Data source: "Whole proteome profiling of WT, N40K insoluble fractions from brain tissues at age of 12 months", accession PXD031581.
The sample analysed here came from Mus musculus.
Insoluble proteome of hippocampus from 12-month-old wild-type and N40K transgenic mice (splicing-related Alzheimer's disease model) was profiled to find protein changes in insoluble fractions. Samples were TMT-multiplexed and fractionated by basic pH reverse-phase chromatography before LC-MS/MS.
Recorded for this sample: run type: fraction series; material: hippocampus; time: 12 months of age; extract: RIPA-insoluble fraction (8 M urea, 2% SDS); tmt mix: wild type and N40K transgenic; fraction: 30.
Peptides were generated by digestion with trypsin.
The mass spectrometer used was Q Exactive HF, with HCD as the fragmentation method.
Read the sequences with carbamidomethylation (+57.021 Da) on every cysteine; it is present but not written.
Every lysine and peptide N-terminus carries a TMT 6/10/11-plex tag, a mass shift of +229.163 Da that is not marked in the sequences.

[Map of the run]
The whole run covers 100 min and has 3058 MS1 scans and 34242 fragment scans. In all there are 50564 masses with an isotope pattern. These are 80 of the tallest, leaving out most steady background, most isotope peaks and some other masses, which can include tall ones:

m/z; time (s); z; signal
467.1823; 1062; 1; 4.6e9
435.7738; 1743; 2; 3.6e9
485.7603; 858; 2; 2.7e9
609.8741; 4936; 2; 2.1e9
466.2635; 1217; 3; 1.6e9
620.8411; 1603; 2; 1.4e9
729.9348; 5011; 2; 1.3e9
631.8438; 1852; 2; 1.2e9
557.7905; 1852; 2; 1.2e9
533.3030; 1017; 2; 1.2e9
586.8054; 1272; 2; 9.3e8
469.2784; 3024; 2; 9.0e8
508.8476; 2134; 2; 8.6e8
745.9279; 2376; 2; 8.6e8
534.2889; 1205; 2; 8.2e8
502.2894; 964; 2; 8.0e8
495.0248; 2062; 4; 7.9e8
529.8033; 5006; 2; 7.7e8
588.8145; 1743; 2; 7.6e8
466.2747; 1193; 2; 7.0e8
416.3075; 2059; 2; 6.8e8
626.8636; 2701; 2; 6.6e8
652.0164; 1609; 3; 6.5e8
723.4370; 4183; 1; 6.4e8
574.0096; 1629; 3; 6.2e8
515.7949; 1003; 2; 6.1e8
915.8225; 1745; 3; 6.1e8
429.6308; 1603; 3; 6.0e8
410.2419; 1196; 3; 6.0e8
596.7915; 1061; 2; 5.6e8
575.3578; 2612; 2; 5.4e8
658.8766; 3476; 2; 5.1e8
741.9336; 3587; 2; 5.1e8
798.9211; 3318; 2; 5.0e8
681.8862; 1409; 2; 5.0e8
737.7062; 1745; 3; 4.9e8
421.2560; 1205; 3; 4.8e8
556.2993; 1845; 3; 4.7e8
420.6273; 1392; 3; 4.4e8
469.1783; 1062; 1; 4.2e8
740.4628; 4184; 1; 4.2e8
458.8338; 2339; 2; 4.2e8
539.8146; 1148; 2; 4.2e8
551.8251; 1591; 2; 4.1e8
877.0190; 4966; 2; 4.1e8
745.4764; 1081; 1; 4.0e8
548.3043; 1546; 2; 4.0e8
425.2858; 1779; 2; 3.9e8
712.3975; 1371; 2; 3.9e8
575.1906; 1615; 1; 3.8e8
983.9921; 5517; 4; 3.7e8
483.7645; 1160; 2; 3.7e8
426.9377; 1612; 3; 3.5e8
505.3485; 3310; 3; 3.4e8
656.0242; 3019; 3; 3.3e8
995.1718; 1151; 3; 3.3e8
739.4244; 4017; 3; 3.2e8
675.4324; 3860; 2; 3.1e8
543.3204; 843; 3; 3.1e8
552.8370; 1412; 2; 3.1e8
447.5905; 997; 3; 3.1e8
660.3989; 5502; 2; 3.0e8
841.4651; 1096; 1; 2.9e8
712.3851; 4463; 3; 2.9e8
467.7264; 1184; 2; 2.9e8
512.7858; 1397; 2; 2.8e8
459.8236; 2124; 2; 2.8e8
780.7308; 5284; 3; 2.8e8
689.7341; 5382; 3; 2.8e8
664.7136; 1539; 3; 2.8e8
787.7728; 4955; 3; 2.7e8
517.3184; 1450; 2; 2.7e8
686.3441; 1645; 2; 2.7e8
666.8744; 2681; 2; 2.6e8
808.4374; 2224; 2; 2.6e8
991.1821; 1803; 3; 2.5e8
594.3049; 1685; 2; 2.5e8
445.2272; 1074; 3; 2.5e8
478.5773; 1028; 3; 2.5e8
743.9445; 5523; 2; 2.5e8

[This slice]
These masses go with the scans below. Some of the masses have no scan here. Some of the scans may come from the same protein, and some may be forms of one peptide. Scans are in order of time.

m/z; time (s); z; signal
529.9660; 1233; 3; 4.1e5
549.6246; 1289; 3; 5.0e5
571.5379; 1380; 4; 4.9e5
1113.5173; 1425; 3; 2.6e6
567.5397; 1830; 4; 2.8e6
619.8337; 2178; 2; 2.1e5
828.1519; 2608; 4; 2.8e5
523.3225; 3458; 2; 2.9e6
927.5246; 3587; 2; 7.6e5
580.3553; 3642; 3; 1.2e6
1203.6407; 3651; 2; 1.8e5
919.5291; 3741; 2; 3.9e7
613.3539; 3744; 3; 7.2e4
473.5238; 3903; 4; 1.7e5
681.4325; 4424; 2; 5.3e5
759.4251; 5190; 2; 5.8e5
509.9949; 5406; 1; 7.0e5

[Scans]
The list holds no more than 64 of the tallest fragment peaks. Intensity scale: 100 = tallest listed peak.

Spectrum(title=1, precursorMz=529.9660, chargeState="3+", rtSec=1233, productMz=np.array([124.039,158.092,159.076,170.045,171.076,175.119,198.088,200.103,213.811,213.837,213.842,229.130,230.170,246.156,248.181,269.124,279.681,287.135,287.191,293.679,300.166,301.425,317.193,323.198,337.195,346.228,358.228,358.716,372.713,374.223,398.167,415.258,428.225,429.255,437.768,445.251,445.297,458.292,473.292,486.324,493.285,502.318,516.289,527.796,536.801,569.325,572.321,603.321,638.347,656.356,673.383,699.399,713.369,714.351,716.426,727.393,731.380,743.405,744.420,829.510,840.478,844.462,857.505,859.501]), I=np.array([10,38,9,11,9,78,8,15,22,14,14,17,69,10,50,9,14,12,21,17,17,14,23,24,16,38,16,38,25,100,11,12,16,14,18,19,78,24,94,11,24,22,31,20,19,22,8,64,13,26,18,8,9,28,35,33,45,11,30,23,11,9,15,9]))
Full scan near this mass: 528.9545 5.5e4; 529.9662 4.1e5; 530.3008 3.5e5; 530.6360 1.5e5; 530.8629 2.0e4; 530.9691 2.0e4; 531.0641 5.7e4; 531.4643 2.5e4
Best hit: RAESALQSAQAAR
Confidence in the match: near certain
Lower-ranked matches: none found
Protein: Ciliary rootlet coiled-coil protein 2 (Crocc2, F6XLV1)
Marked peaks: 175.12 [y1], 230.17 [cleaved tag], 603.32 [y6], 731.38 [y7], 158.09 [y1-NH3], 716.43 [a5], 727.39 [b5-NH3], 516.29 [y5], 744.42 [b5], 714.35 [y7-NH3], 656.36 [b4-NH3], 372.71 [b5++], 493.29 [b7++], 829.51 [a6], 317.19 [y3], 569.33 [b3-NH3], 527.80 [b8-H2O++], 445.25 [y4], 536.80 [b8++], 673.38 [b4], 293.68 [b3++], 229.13 [y2-NH3], 300.17 [y3-NH3], 337.20 [b4++], 428.23 [y4-NH3], 200.10 [internal AQ], 857.51 [b6], 429.26 [b6++], 287.14 [internal QSA], 840.48 [b6-NH3], 246.16 [y2], 269.12 [internal QSA-H2O], 713.37 [y7-H2O], 844.46 [y8], 159.08 [internal SA], 572.32 [b9++]

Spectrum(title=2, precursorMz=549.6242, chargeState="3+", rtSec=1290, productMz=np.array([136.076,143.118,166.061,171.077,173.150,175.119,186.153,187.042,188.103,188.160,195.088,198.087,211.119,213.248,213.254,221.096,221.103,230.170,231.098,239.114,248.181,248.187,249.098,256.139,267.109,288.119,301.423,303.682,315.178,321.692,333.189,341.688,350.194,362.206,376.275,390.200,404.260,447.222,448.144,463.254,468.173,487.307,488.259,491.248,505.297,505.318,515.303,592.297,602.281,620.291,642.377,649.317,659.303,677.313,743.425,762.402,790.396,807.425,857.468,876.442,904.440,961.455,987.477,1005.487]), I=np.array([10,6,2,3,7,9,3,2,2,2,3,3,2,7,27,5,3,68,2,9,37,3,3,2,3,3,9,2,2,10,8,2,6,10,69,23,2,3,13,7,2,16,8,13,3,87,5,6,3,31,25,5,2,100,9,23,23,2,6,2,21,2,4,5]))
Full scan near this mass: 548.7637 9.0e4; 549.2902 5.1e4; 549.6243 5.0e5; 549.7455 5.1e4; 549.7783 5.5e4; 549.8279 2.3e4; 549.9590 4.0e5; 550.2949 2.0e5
Best hit: CTEGINTHEK
Confidence in the match: near certain
Lower-ranked matches: none found
Protein: Keratin, type I cytoskeletal 39 (Krt39, Q6IFX4) (or a close relative), a common contaminant
Marked peaks: 677.31 [b4], 505.32 [y2], 376.28 [y1], 230.17 [cleaved tag], 620.29 [b3], 642.38 [y3], 790.40 [b5], 762.40 [a5], 390.20 [b1], 904.44 [b6], 487.31 [y2-H2O], 491.25 [b2], 321.69 [y3++], 362.21 [a1], 239.11 [internal TH], 743.43 [y4], 463.25 [a2], 857.47 [y5], 592.30 [a3], 649.32 [a4], 1005.49 [b7], 987.48 [b7-H2O], 267.11 [internal HE], 221.10 [internal TH-H2O], 288.12 [internal TEG], 602.28 [b3-H2O], 249.10 [internal HE-H2O], 876.44 [a6], 211.12 [internal TH-CO], 659.30 [b4-H2O], 231.10 [internal TE]

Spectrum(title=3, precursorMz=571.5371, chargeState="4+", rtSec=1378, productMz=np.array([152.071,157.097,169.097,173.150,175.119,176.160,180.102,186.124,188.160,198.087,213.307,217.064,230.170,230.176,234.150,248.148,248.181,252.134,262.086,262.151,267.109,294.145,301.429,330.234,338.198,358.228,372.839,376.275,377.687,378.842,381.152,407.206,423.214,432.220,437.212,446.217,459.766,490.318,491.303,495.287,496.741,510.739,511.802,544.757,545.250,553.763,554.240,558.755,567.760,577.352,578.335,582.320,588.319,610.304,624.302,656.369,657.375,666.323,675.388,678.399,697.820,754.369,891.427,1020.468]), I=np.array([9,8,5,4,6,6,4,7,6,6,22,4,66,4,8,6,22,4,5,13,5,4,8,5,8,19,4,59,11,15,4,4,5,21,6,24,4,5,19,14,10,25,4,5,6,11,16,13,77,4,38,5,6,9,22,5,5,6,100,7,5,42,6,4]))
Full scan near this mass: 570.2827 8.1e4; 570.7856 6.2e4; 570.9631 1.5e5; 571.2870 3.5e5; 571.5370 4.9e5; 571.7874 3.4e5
Best hit: QHSGDHENLM[Oxidation]NVPSDK selected as M+1
Confidence in the match: very likely
Lower-ranked matches: none found
Protein: Phosphoprotein associated with glycosphingolipid-enriched microdomains 1 (Pag1, Q3U1F9)
Marked peaks: 675.39 [y4], 567.76 [b8++], 230.17 [cleaved tag], 376.28 [y1], 754.37 [b5], 578.34 [y3], 510.74 [b7++], 446.22 [b6++], 624.30 [b9++], 491.30 [y2], 358.23 [b1], 378.84 [b8+++], 495.29 [b2], 558.76 [b8-H2O++], 377.69 [b5++], 338.20 [y4++], 248.15 [b2++], 891.43 [b6], 437.21 [b6-H2O++], 330.23 [a1], 262.09 [internal M[Oxidation]N], 582.32 [b3], 657.38 [y4-H2O], 697.82 [b10++], 267.11 [internal HE], 381.15 [internal HEN], 1020.47 [b7]

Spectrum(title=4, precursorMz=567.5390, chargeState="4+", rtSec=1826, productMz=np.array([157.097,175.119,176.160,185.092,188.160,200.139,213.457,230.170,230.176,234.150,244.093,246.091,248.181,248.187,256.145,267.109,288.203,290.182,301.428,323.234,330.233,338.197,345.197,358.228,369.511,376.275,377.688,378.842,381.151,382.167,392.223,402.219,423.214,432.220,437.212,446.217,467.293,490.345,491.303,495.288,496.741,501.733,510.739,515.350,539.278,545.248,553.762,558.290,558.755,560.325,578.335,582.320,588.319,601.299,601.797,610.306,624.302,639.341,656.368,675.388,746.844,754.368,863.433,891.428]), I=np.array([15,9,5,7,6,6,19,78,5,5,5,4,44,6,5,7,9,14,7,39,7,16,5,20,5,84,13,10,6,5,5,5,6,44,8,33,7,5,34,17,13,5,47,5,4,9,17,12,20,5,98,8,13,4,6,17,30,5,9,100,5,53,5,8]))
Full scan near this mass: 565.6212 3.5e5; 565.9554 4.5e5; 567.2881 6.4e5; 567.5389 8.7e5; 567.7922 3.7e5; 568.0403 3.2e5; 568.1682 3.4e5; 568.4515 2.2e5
Best hit: QHSGDHENLMNVPSDK selected as M+1
Confidence in the match: near certain
Lower-ranked matches: none found
Protein: Phosphoprotein associated with glycosphingolipid-enriched microdomains 1 (Pag1, Q3U1F9)
Marked peaks: 675.39 [y4], 578.34 [y3], 376.28 [y1], 230.17 [cleaved tag], 754.37 [b5], 510.74 [b7++], 491.30 [y2], 446.22 [b6++], 624.30 [b9++], 358.23 [b1], 558.76 [b8-H2O++], 495.29 [b2], 338.20 [y4++], 157.10 [internal PS-CO], 377.69 [b5++], 378.84 [b8+++], 891.43 [b6], 437.21 [b6-H2O++], 582.32 [b3], 185.09 [internal PS], 330.23 [a1], 467.29 [a2], 267.11 [internal HE], 381.15 [internal HEN], 746.84 [b11++], 501.73 [b7-H2O++], 639.34 [b4], 560.33 [y3-H2O], 244.09 [internal EN], 863.43 [a6], 246.09 [internal MN]

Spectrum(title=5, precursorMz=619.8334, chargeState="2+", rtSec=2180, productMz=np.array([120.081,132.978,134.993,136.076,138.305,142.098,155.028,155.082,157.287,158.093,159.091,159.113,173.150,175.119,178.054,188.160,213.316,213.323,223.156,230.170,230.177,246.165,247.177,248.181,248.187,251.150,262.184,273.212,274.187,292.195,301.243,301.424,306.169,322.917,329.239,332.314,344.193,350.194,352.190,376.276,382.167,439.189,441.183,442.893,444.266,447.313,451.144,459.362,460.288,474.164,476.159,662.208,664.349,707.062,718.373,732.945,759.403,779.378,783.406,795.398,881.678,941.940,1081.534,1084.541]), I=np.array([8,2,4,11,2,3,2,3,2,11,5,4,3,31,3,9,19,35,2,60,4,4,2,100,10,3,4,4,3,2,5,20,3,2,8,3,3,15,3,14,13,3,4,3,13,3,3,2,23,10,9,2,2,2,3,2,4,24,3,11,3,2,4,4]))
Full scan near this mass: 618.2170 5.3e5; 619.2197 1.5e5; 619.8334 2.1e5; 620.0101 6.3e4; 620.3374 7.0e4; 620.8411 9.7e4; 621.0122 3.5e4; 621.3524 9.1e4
Best hit: VDYGDVSVR
Confidence in the match: near certain
Lower-ranked matches: none found
Protein: Polypeptide N-acetylgalactosaminyltransferase 13 (Galnt13, Q8CF93)
Marked peaks: 230.17 [cleaved tag], 175.12 [y1], 779.38 [b5], 460.29 [y4], 444.27 [b2], 158.09 [y1-NH3], 795.40 [y7], 136.08 [Y immonium], 329.24 [b1], 301.24 [a1], 344.19 [y3-NH3], 274.19 [y2], 451.14 [internal DYGD], 664.35 [b4]

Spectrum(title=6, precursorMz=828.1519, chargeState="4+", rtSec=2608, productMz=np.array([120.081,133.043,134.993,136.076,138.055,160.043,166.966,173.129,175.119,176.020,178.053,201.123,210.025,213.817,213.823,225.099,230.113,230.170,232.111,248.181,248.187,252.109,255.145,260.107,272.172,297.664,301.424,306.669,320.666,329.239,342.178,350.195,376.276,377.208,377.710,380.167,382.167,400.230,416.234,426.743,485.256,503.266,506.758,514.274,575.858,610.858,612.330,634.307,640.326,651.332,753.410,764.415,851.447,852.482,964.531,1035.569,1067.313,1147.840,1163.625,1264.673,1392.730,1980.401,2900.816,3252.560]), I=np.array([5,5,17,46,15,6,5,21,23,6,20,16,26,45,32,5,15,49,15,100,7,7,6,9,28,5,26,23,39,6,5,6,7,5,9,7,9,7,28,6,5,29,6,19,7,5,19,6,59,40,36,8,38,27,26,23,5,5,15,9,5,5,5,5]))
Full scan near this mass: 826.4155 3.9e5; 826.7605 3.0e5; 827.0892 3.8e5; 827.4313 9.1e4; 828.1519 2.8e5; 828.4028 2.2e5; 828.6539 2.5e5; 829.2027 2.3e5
Best hit: ADSHLVCVQNDDGNYQTQAISIHNQPR
Confidence in the match: near certain
Lower-ranked matches: none found
Protein: Zinc finger FYVE domain-containing protein (Zfyve9, A2A8R0)
Marked peaks: 640.33 [b4], 230.17 [cleaved tag], 136.08 [Y immonium], 651.33 [y5], 320.67 [b4++], 851.45 [y7], 753.41 [b5], 503.27 [b3], 272.17 [y2], 416.23 [b2], 852.48 [b6], 964.53 [y8], 1035.57 [y9], 175.12 [y1], 173.13 [internal IS-CO], 612.33 [a4], 514.27 [y4], 201.12 [internal IS], 230.11 [internal QT], 1163.63 [y10], 232.11 [internal VC-CO], 1264.67 [y11], 260.11 [internal VC], 764.42 [y6], 380.17 [internal HNQ], 400.23 [y3], 252.11 [internal HN], 634.31 [y5-NH3], 255.15 [y2-NH3], 426.74 [b6++], 506.76 [b7++], 1392.73 [y12], 342.18 [internal VQN], 377.21 [b5++], 485.26 [b3-H2O], 225.10 [internal SH], 133.04 [C(cam) immonium]

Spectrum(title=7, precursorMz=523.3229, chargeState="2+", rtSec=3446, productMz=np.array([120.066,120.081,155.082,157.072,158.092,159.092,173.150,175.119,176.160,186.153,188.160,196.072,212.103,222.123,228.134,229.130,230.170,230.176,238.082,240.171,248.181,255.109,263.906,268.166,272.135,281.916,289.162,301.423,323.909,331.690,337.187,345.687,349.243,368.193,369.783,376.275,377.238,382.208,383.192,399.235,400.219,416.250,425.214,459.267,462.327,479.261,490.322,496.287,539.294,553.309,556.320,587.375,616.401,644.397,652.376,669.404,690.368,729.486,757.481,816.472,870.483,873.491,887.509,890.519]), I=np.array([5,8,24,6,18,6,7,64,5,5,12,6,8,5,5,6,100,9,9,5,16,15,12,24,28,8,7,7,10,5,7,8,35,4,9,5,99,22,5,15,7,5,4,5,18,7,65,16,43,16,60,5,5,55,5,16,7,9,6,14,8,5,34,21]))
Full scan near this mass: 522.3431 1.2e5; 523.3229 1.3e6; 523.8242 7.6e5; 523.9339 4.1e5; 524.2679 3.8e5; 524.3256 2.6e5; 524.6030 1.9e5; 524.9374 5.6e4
Best hit: FIPGLNR
Confidence in the match: near certain
Lower-ranked matches: none found
Protein: General receptor for phosphoinositides 1-associated scaffold protein (Tamalin, Q9JJA9)
Marked peaks: 230.17 [cleaved tag], 377.24 [b1], 490.32 [b2], 175.12 [y1], 556.32 [y5], 644.40 [b4], 539.29 [y5-NH3], 349.24 [a1], 272.14 [y2-NH3], 268.17 [internal IPG], 155.08 [internal PG], 382.21 [internal PGLN], 462.33 [a2], 158.09 [y1-NH3], 669.40 [y6], 729.49 [a5], 120.08 [F immonium], 289.16 [y2], 757.48 [b5], 587.38 [b3], 228.13 [internal LN], 616.40 [a4], 459.27 [y4], 652.38 [y6-NH3]

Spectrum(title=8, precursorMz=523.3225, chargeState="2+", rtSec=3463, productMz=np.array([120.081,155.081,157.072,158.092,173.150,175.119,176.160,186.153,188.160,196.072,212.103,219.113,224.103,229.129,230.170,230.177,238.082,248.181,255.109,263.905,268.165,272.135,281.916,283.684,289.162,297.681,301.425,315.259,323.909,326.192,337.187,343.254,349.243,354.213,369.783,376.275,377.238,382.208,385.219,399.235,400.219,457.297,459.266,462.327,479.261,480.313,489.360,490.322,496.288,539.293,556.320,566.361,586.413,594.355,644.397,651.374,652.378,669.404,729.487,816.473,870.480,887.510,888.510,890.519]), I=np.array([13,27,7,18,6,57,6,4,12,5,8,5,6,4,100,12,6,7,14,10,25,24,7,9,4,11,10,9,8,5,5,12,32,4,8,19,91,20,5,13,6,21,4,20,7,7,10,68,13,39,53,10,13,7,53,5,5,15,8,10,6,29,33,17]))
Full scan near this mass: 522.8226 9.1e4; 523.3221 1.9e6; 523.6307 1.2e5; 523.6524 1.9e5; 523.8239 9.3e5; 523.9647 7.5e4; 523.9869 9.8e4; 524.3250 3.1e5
The same precursor as scan 7 and at about the same time. Recurring here: that scan's b1, b2, b4, y1, y2, y4, y5 and y6.
Best hit: FIPGLNR
Confidence in the match: near certain
Lower-ranked matches: none found
Protein: General receptor for phosphoinositides 1-associated scaffold protein (Tamalin, Q9JJA9)
Marked peaks: 230.17 [cleaved tag], 377.24 [b1], 490.32 [b2], 175.12 [y1], 556.32 [y5], 644.40 [b4], 539.29 [y5-NH3], 349.24 [a1], 155.08 [internal PG], 268.17 [internal IPG], 272.14 [y2-NH3], 462.33 [a2], 382.21 [internal PGLN], 158.09 [y1-NH3], 669.40 [y6], 120.08 [F immonium], 652.38 [y6-NH3], 385.22 [y3-NH3], 459.27 [y4], 289.16 [y2]

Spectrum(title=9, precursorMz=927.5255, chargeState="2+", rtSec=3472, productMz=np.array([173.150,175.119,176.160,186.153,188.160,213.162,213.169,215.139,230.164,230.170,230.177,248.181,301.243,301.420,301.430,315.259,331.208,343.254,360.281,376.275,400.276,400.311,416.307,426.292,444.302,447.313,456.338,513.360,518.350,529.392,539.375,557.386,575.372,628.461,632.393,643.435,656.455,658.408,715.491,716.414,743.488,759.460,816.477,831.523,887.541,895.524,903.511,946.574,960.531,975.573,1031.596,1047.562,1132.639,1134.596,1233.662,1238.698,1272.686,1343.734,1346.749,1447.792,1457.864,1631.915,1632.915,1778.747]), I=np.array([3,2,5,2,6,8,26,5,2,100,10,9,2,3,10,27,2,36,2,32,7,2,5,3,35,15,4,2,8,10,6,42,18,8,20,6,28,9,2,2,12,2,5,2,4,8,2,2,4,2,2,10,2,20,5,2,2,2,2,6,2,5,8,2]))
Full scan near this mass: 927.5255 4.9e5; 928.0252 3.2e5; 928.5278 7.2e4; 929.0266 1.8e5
Best hit: ITLVSSGSGTM[Oxidation]GAAK
Confidence in the match: near certain
Lower-ranked matches: none found
Protein: Flotillin-1 (Flot1, O08917)
Marked peaks: 230.17 [cleaved tag], 557.39 [b3], 343.25 [b1], 444.30 [b2], 376.28 [y1], 656.46 [b4], 315.26 [a1], 1134.60 [y11-CH4SO], 575.37 [y4], 447.31 [y2], 743.49 [b5], 1047.56 [y10-CH4SO], 529.39 [a3], 658.41 [y5-CH4SO], 628.46 [a4], 518.35 [y3], 895.52 [p-CH4SO++], 539.38 [b3-H2O], 1447.79 [y14-CH4SO], 215.14 [internal TL], 816.48 [y7-CH4SO], 1233.66 [y12-CH4SO], 416.31 [a2], 887.54 [b7], 960.53 [y9-CH4SO], 426.29 [b2-H2O], 1132.64 [b10], 715.49 [a5], 1346.75 [y13-CH4SO], 759.46 [y6-CH4SO], 1031.60 [b9], 903.51 [y8-CH4SO], 1343.73 [b13-CH4SO]

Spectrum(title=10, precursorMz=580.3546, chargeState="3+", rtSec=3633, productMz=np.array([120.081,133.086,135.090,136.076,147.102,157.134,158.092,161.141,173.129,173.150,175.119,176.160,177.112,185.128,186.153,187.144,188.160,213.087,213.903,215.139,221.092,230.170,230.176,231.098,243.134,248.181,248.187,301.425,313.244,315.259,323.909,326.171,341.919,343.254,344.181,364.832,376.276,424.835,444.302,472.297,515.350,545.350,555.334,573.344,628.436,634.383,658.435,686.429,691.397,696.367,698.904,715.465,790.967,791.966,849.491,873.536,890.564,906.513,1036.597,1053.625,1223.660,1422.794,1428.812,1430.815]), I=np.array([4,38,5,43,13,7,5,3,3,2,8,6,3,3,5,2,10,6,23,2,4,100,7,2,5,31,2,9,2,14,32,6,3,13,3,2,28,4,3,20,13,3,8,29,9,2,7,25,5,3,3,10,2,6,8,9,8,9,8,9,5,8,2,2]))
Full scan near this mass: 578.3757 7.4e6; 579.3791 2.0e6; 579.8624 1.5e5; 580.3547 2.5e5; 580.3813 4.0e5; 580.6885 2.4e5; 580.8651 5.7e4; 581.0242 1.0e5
Best hit: LETLYGTSIRK
Confidence in the match: near certain
Lower-ranked matches: none found
Protein: General receptor for phosphoinositides 1-associated scaffold protein (Tamalin, Q9JJA9)
Marked peaks: 230.17 [cleaved tag], 136.08 [Y immonium], 573.34 [b3], 376.28 [y1], 686.43 [b4], 472.30 [b2], 315.26 [a1], 343.25 [b1], 515.35 [y2-NH3], 715.47 [y4-NH3], 873.54 [y6-NH3], 1053.63 [y7], 906.51 [b6], 628.44 [y3-NH3], 890.56 [y6], 555.33 [b3-H2O], 1036.60 [y7-NH3], 849.49 [b5], 658.44 [a4], 213.09 [internal ET-H2O], 326.17 [internal ETL-H2O], 221.09 [internal YG], 698.90 [y10++], 344.18 [internal ETL], 545.35 [a3], 444.30 [a2], 215.14 [internal TL], 634.38 [y9++], 231.10 [internal ET], 187.14 [internal TL-CO]

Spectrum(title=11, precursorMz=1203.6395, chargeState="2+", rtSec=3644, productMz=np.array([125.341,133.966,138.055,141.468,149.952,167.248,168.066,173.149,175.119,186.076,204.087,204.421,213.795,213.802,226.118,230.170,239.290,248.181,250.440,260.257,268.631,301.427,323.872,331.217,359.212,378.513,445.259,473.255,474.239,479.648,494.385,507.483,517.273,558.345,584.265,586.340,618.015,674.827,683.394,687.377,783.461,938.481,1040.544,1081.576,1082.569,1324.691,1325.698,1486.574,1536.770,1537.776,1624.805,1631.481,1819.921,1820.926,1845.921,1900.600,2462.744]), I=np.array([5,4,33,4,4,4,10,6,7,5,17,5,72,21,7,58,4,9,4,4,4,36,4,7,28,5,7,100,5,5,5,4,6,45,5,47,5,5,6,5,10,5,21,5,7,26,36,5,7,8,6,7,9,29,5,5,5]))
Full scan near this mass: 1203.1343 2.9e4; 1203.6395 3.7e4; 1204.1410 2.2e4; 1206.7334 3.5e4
Best hit: ENLPVSPDGNLPQQAVSAPSR selected as M+1
Confidence in the match: near certain
Lower-ranked matches: none found
Protein: Apoptosis-stimulating of p53 protein 2 (Tp53bp2, Q8CG79)
Marked peaks: 473.26 [b2], 230.17 [cleaved tag], 586.34 [b3], 558.35 [a3], 1325.70 [y13 iso1], 1820.93 [y18 iso1], 359.21 [b1], 1324.69 [y13], 1040.54 [y10], 1819.92 [y18], 1537.78 [y15 iso1], 175.12 [y1], 445.26 [a2], 331.22 [a1], 226.12 [internal PQ], 1536.77 [y15], 683.39 [b4], 517.27 [y5], 1081.58 [b8], 687.38 [y7]

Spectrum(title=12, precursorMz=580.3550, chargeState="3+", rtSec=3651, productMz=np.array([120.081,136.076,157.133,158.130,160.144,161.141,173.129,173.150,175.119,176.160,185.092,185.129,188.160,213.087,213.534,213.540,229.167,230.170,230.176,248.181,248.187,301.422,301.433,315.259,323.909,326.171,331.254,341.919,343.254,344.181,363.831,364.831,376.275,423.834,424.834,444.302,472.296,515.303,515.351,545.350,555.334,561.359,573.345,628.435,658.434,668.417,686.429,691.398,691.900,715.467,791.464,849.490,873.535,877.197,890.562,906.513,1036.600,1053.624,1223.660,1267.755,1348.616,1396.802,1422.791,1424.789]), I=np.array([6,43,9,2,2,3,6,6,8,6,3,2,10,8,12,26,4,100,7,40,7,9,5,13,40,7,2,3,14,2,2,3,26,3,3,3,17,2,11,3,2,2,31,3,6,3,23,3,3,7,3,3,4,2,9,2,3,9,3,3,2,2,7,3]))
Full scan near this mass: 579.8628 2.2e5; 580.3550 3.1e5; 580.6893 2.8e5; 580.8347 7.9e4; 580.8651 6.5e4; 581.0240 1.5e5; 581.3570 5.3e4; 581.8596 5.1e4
The same precursor as scan 10 and at about the same time. Recurring here: scan 10's b2, b3, b4, b5, b6, y1, y6 and y7.
Best hit: LETLYGTSIRK
Confidence in the match: near certain
Lower-ranked matches: none found
Protein: General receptor for phosphoinositides 1-associated scaffold protein (Tamalin, Q9JJA9)
Marked peaks: 230.17 [cleaved tag], 136.08 [Y immonium], 573.35 [b3], 376.28 [y1], 686.43 [b4], 472.30 [b2], 343.25 [b1], 315.26 [a1], 515.35 [y2-NH3], 1053.62 [y7], 890.56 [y6], 715.47 [y4-NH3], 326.17 [internal ETL-H2O], 658.43 [a4], 873.54 [y6-NH3], 668.42 [b4-H2O], 1267.76 [y9], 849.49 [b5], 1036.60 [y7-NH3], 545.35 [a3], 628.44 [y3-NH3], 444.30 [a2], 906.51 [b6], 344.18 [internal ETL], 555.33 [b3-H2O], 1396.80 [y10]

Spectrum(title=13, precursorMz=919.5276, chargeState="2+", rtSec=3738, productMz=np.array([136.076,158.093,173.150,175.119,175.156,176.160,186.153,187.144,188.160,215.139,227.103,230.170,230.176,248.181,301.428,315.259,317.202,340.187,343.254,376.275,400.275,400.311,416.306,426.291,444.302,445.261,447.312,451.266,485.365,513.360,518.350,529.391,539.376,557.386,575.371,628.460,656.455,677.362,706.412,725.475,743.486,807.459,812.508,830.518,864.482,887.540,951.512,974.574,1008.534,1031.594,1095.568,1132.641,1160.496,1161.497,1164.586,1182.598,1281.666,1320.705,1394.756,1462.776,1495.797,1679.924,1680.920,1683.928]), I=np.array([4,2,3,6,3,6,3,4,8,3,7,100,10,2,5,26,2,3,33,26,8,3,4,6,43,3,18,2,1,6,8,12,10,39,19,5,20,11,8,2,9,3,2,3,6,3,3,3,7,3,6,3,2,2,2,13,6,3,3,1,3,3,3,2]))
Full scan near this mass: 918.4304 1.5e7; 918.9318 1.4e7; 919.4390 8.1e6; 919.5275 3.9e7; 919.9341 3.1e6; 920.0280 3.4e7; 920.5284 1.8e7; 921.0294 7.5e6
Compared with scan 9, this peptide measures about 16.00 Da lighter. Shared peaks include scan 9's b5, b7, b9, b10, y1, y2, y3 and y4.
Best hit: ITLVSSGSGTMGAAK
Confidence in the match: near certain
Lower-ranked matches: none found
Protein: Flotillin-1 (Flot1, O08917)
Marked peaks: 230.17 [cleaved tag], 444.30 [b2], 557.39 [b3], 343.25 [b1], 376.28 [y1], 315.26 [a1], 656.46 [b4], 575.37 [y4], 447.31 [y2], 1182.60 [y11], 529.39 [a3], 539.38 [b3-H2O], 743.49 [b5], 706.41 [y5], 518.35 [y3], 1008.53 [y9], 864.48 [y7], 426.29 [b2-H2O], 1095.57 [y10], 1281.67 [y12], 628.46 [a4], 187.14 [internal TL-CO], 416.31 [a2], 1132.64 [b10], 1495.80 [y14], 887.54 [b7], 215.14 [internal TL], 951.51 [y8], 974.57 [b8], 807.46 [y6], 1394.76 [y13], 1320.71 [b12], 1031.59 [b9], 830.52 [b6], 725.48 [b5-H2O], 1164.59 [y11-H2O], 812.51 [b6-H2O], 1462.78 [b14]

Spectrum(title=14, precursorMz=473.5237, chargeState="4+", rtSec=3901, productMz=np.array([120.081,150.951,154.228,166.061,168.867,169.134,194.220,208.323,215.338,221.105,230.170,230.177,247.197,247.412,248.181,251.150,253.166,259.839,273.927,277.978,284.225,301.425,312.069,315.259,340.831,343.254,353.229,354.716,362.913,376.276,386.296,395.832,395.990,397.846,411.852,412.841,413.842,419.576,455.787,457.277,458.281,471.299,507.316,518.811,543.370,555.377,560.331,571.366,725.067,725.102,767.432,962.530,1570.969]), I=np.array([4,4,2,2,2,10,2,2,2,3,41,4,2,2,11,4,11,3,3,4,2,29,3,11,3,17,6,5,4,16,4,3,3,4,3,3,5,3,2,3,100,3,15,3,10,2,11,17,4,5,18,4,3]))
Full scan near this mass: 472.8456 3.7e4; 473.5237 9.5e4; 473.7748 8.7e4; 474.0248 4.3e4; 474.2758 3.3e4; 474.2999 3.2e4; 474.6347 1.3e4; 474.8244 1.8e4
Best hit: IDLHM[Oxidation]IRPYMK
Confidence in the match: near certain
Lower-ranked matches: none found
Protein: Caytaxin (Atcay, Q8BHE3)
Marked peaks: 458.28 [b2], 230.17 [cleaved tag], 767.43 [y4], 571.37 [b3], 343.25 [b1], 376.28 [y1], 507.32 [y2], 315.26 [a1], 543.37 [a3], 354.72 [b4++], 251.15 [internal LH], 518.81 [y6++]

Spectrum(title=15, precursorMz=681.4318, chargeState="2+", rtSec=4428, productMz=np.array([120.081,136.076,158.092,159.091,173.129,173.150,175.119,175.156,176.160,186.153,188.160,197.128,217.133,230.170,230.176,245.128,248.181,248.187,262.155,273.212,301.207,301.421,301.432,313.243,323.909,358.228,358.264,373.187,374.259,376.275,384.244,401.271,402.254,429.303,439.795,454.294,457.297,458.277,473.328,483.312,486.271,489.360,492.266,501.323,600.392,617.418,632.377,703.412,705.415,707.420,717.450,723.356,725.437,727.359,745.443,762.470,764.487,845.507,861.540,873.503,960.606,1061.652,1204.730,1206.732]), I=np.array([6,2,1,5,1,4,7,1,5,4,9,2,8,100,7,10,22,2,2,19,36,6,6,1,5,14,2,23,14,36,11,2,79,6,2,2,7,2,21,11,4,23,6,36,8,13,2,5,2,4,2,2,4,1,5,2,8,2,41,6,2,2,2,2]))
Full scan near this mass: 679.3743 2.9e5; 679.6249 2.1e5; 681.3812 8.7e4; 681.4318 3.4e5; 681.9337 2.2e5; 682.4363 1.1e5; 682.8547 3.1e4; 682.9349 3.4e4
Best hit: ATVPFQLK
Confidence in the match: near certain
Lower-ranked matches: none found
Protein: Protein FAM117B (Fam117b, Q3U3E2)
Marked peaks: 230.17 [cleaved tag], 402.25 [b2], 861.54 [y5], 376.28 [y1], 301.21 [b1], 501.32 [b3], 489.36 [y2], 373.19 [internal PFQ], 473.33 [a3], 273.21 [a1], 374.26 [a2], 617.42 [y3], 483.31 [b3-H2O], 384.24 [b2-H2O], 245.13 [internal PF], 217.13 [internal PF-CO], 600.39 [y3-NH3], 764.49 [y4], 120.08 [F immonium], 873.50 [b6], 745.44 [b5], 486.27 [internal PFQL], 717.45 [a5], 358.26 [y1-H2O], 845.51 [a6], 197.13 [internal VP], 1061.65 [y7], 960.61 [y6]

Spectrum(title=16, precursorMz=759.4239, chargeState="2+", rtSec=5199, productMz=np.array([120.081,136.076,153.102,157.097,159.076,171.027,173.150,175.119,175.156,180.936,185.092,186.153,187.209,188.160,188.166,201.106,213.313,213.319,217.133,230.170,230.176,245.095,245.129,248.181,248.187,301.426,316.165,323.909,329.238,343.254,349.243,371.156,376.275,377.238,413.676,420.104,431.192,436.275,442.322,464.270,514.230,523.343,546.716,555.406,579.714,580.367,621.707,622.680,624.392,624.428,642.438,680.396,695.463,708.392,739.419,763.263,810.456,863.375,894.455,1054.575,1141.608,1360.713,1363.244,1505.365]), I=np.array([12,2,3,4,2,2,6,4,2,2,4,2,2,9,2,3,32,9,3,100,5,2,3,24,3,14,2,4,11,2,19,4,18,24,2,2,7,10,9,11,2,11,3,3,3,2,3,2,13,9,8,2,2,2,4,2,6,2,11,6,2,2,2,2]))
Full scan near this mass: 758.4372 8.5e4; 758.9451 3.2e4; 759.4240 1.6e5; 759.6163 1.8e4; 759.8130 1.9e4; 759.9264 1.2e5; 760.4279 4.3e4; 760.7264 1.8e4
Best hit: FSPFADTFK
Confidence in the match: near certain
Lower-ranked matches: none found
Protein: CRK SH3-binding GNRP (Rapgef1, Q3UHC1)
Marked peaks: 230.17 [cleaved tag], 377.24 [b1], 349.24 [a1], 376.28 [y1], 624.39 [y3], 120.08 [F immonium], 894.46 [b6], 464.27 [b2], 523.34 [y2], 436.28 [a2], 431.19 [internal PFAD], 1054.58 [y7], 810.46 [y5], 739.42 [y4], 680.40 [a4], 708.39 [b4], 1141.61 [y8], 316.17 [internal PFA]

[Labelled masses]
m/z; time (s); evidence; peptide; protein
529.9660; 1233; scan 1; RAESALQSAQAAR; Crocc2
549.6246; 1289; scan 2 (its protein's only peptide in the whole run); CTEGINTHEK; Krt39 (or a close relative), a contaminant (rests on one peptide)
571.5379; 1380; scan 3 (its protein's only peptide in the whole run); QHSGDHENLM[Oxidation]NVPSDK selected as M+1; Pag1 (rests on one peptide)
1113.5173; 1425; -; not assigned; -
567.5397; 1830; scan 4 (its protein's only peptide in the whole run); QHSGDHENLMNVPSDK selected as M+1; Pag1 (rests on one peptide)
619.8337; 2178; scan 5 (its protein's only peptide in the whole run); VDYGDVSVR; Galnt13 (rests on one peptide)
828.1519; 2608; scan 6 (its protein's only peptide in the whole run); ADSHLVCVQNDDGNYQTQAISIHNQPR; Zfyve9 (rests on one peptide)
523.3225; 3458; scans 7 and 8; FIPGLNR; Tamalin
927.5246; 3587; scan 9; ITLVSSGSGTM[Oxidation]GAAK; Flot1
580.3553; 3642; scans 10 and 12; LETLYGTSIRK; Tamalin
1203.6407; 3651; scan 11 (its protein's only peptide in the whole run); ENLPVSPDGNLPQQAVSAPSR selected as M+1; Tp53bp2 (rests on one peptide)
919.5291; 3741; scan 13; ITLVSSGSGTMGAAK; Flot1
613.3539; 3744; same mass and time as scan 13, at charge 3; ITLVSSGSGTMGAAK; Flot1
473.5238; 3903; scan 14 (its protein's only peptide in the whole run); IDLHM[Oxidation]IRPYMK; Atcay (rests on one peptide)
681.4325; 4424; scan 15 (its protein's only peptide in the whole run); ATVPFQLK; Fam117b (rests on one peptide)
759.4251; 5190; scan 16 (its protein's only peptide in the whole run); FSPFADTFK; Rapgef1 (rests on one peptide)
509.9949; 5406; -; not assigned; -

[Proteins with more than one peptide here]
- Scans 7, 8, 10 and 12: 2 peptides of General receptor for phosphoinositides 1-associated scaffold protein (Tamalin, Q9JJA9). These scans cover residues 183-193 and 377-383 of its 392 residues.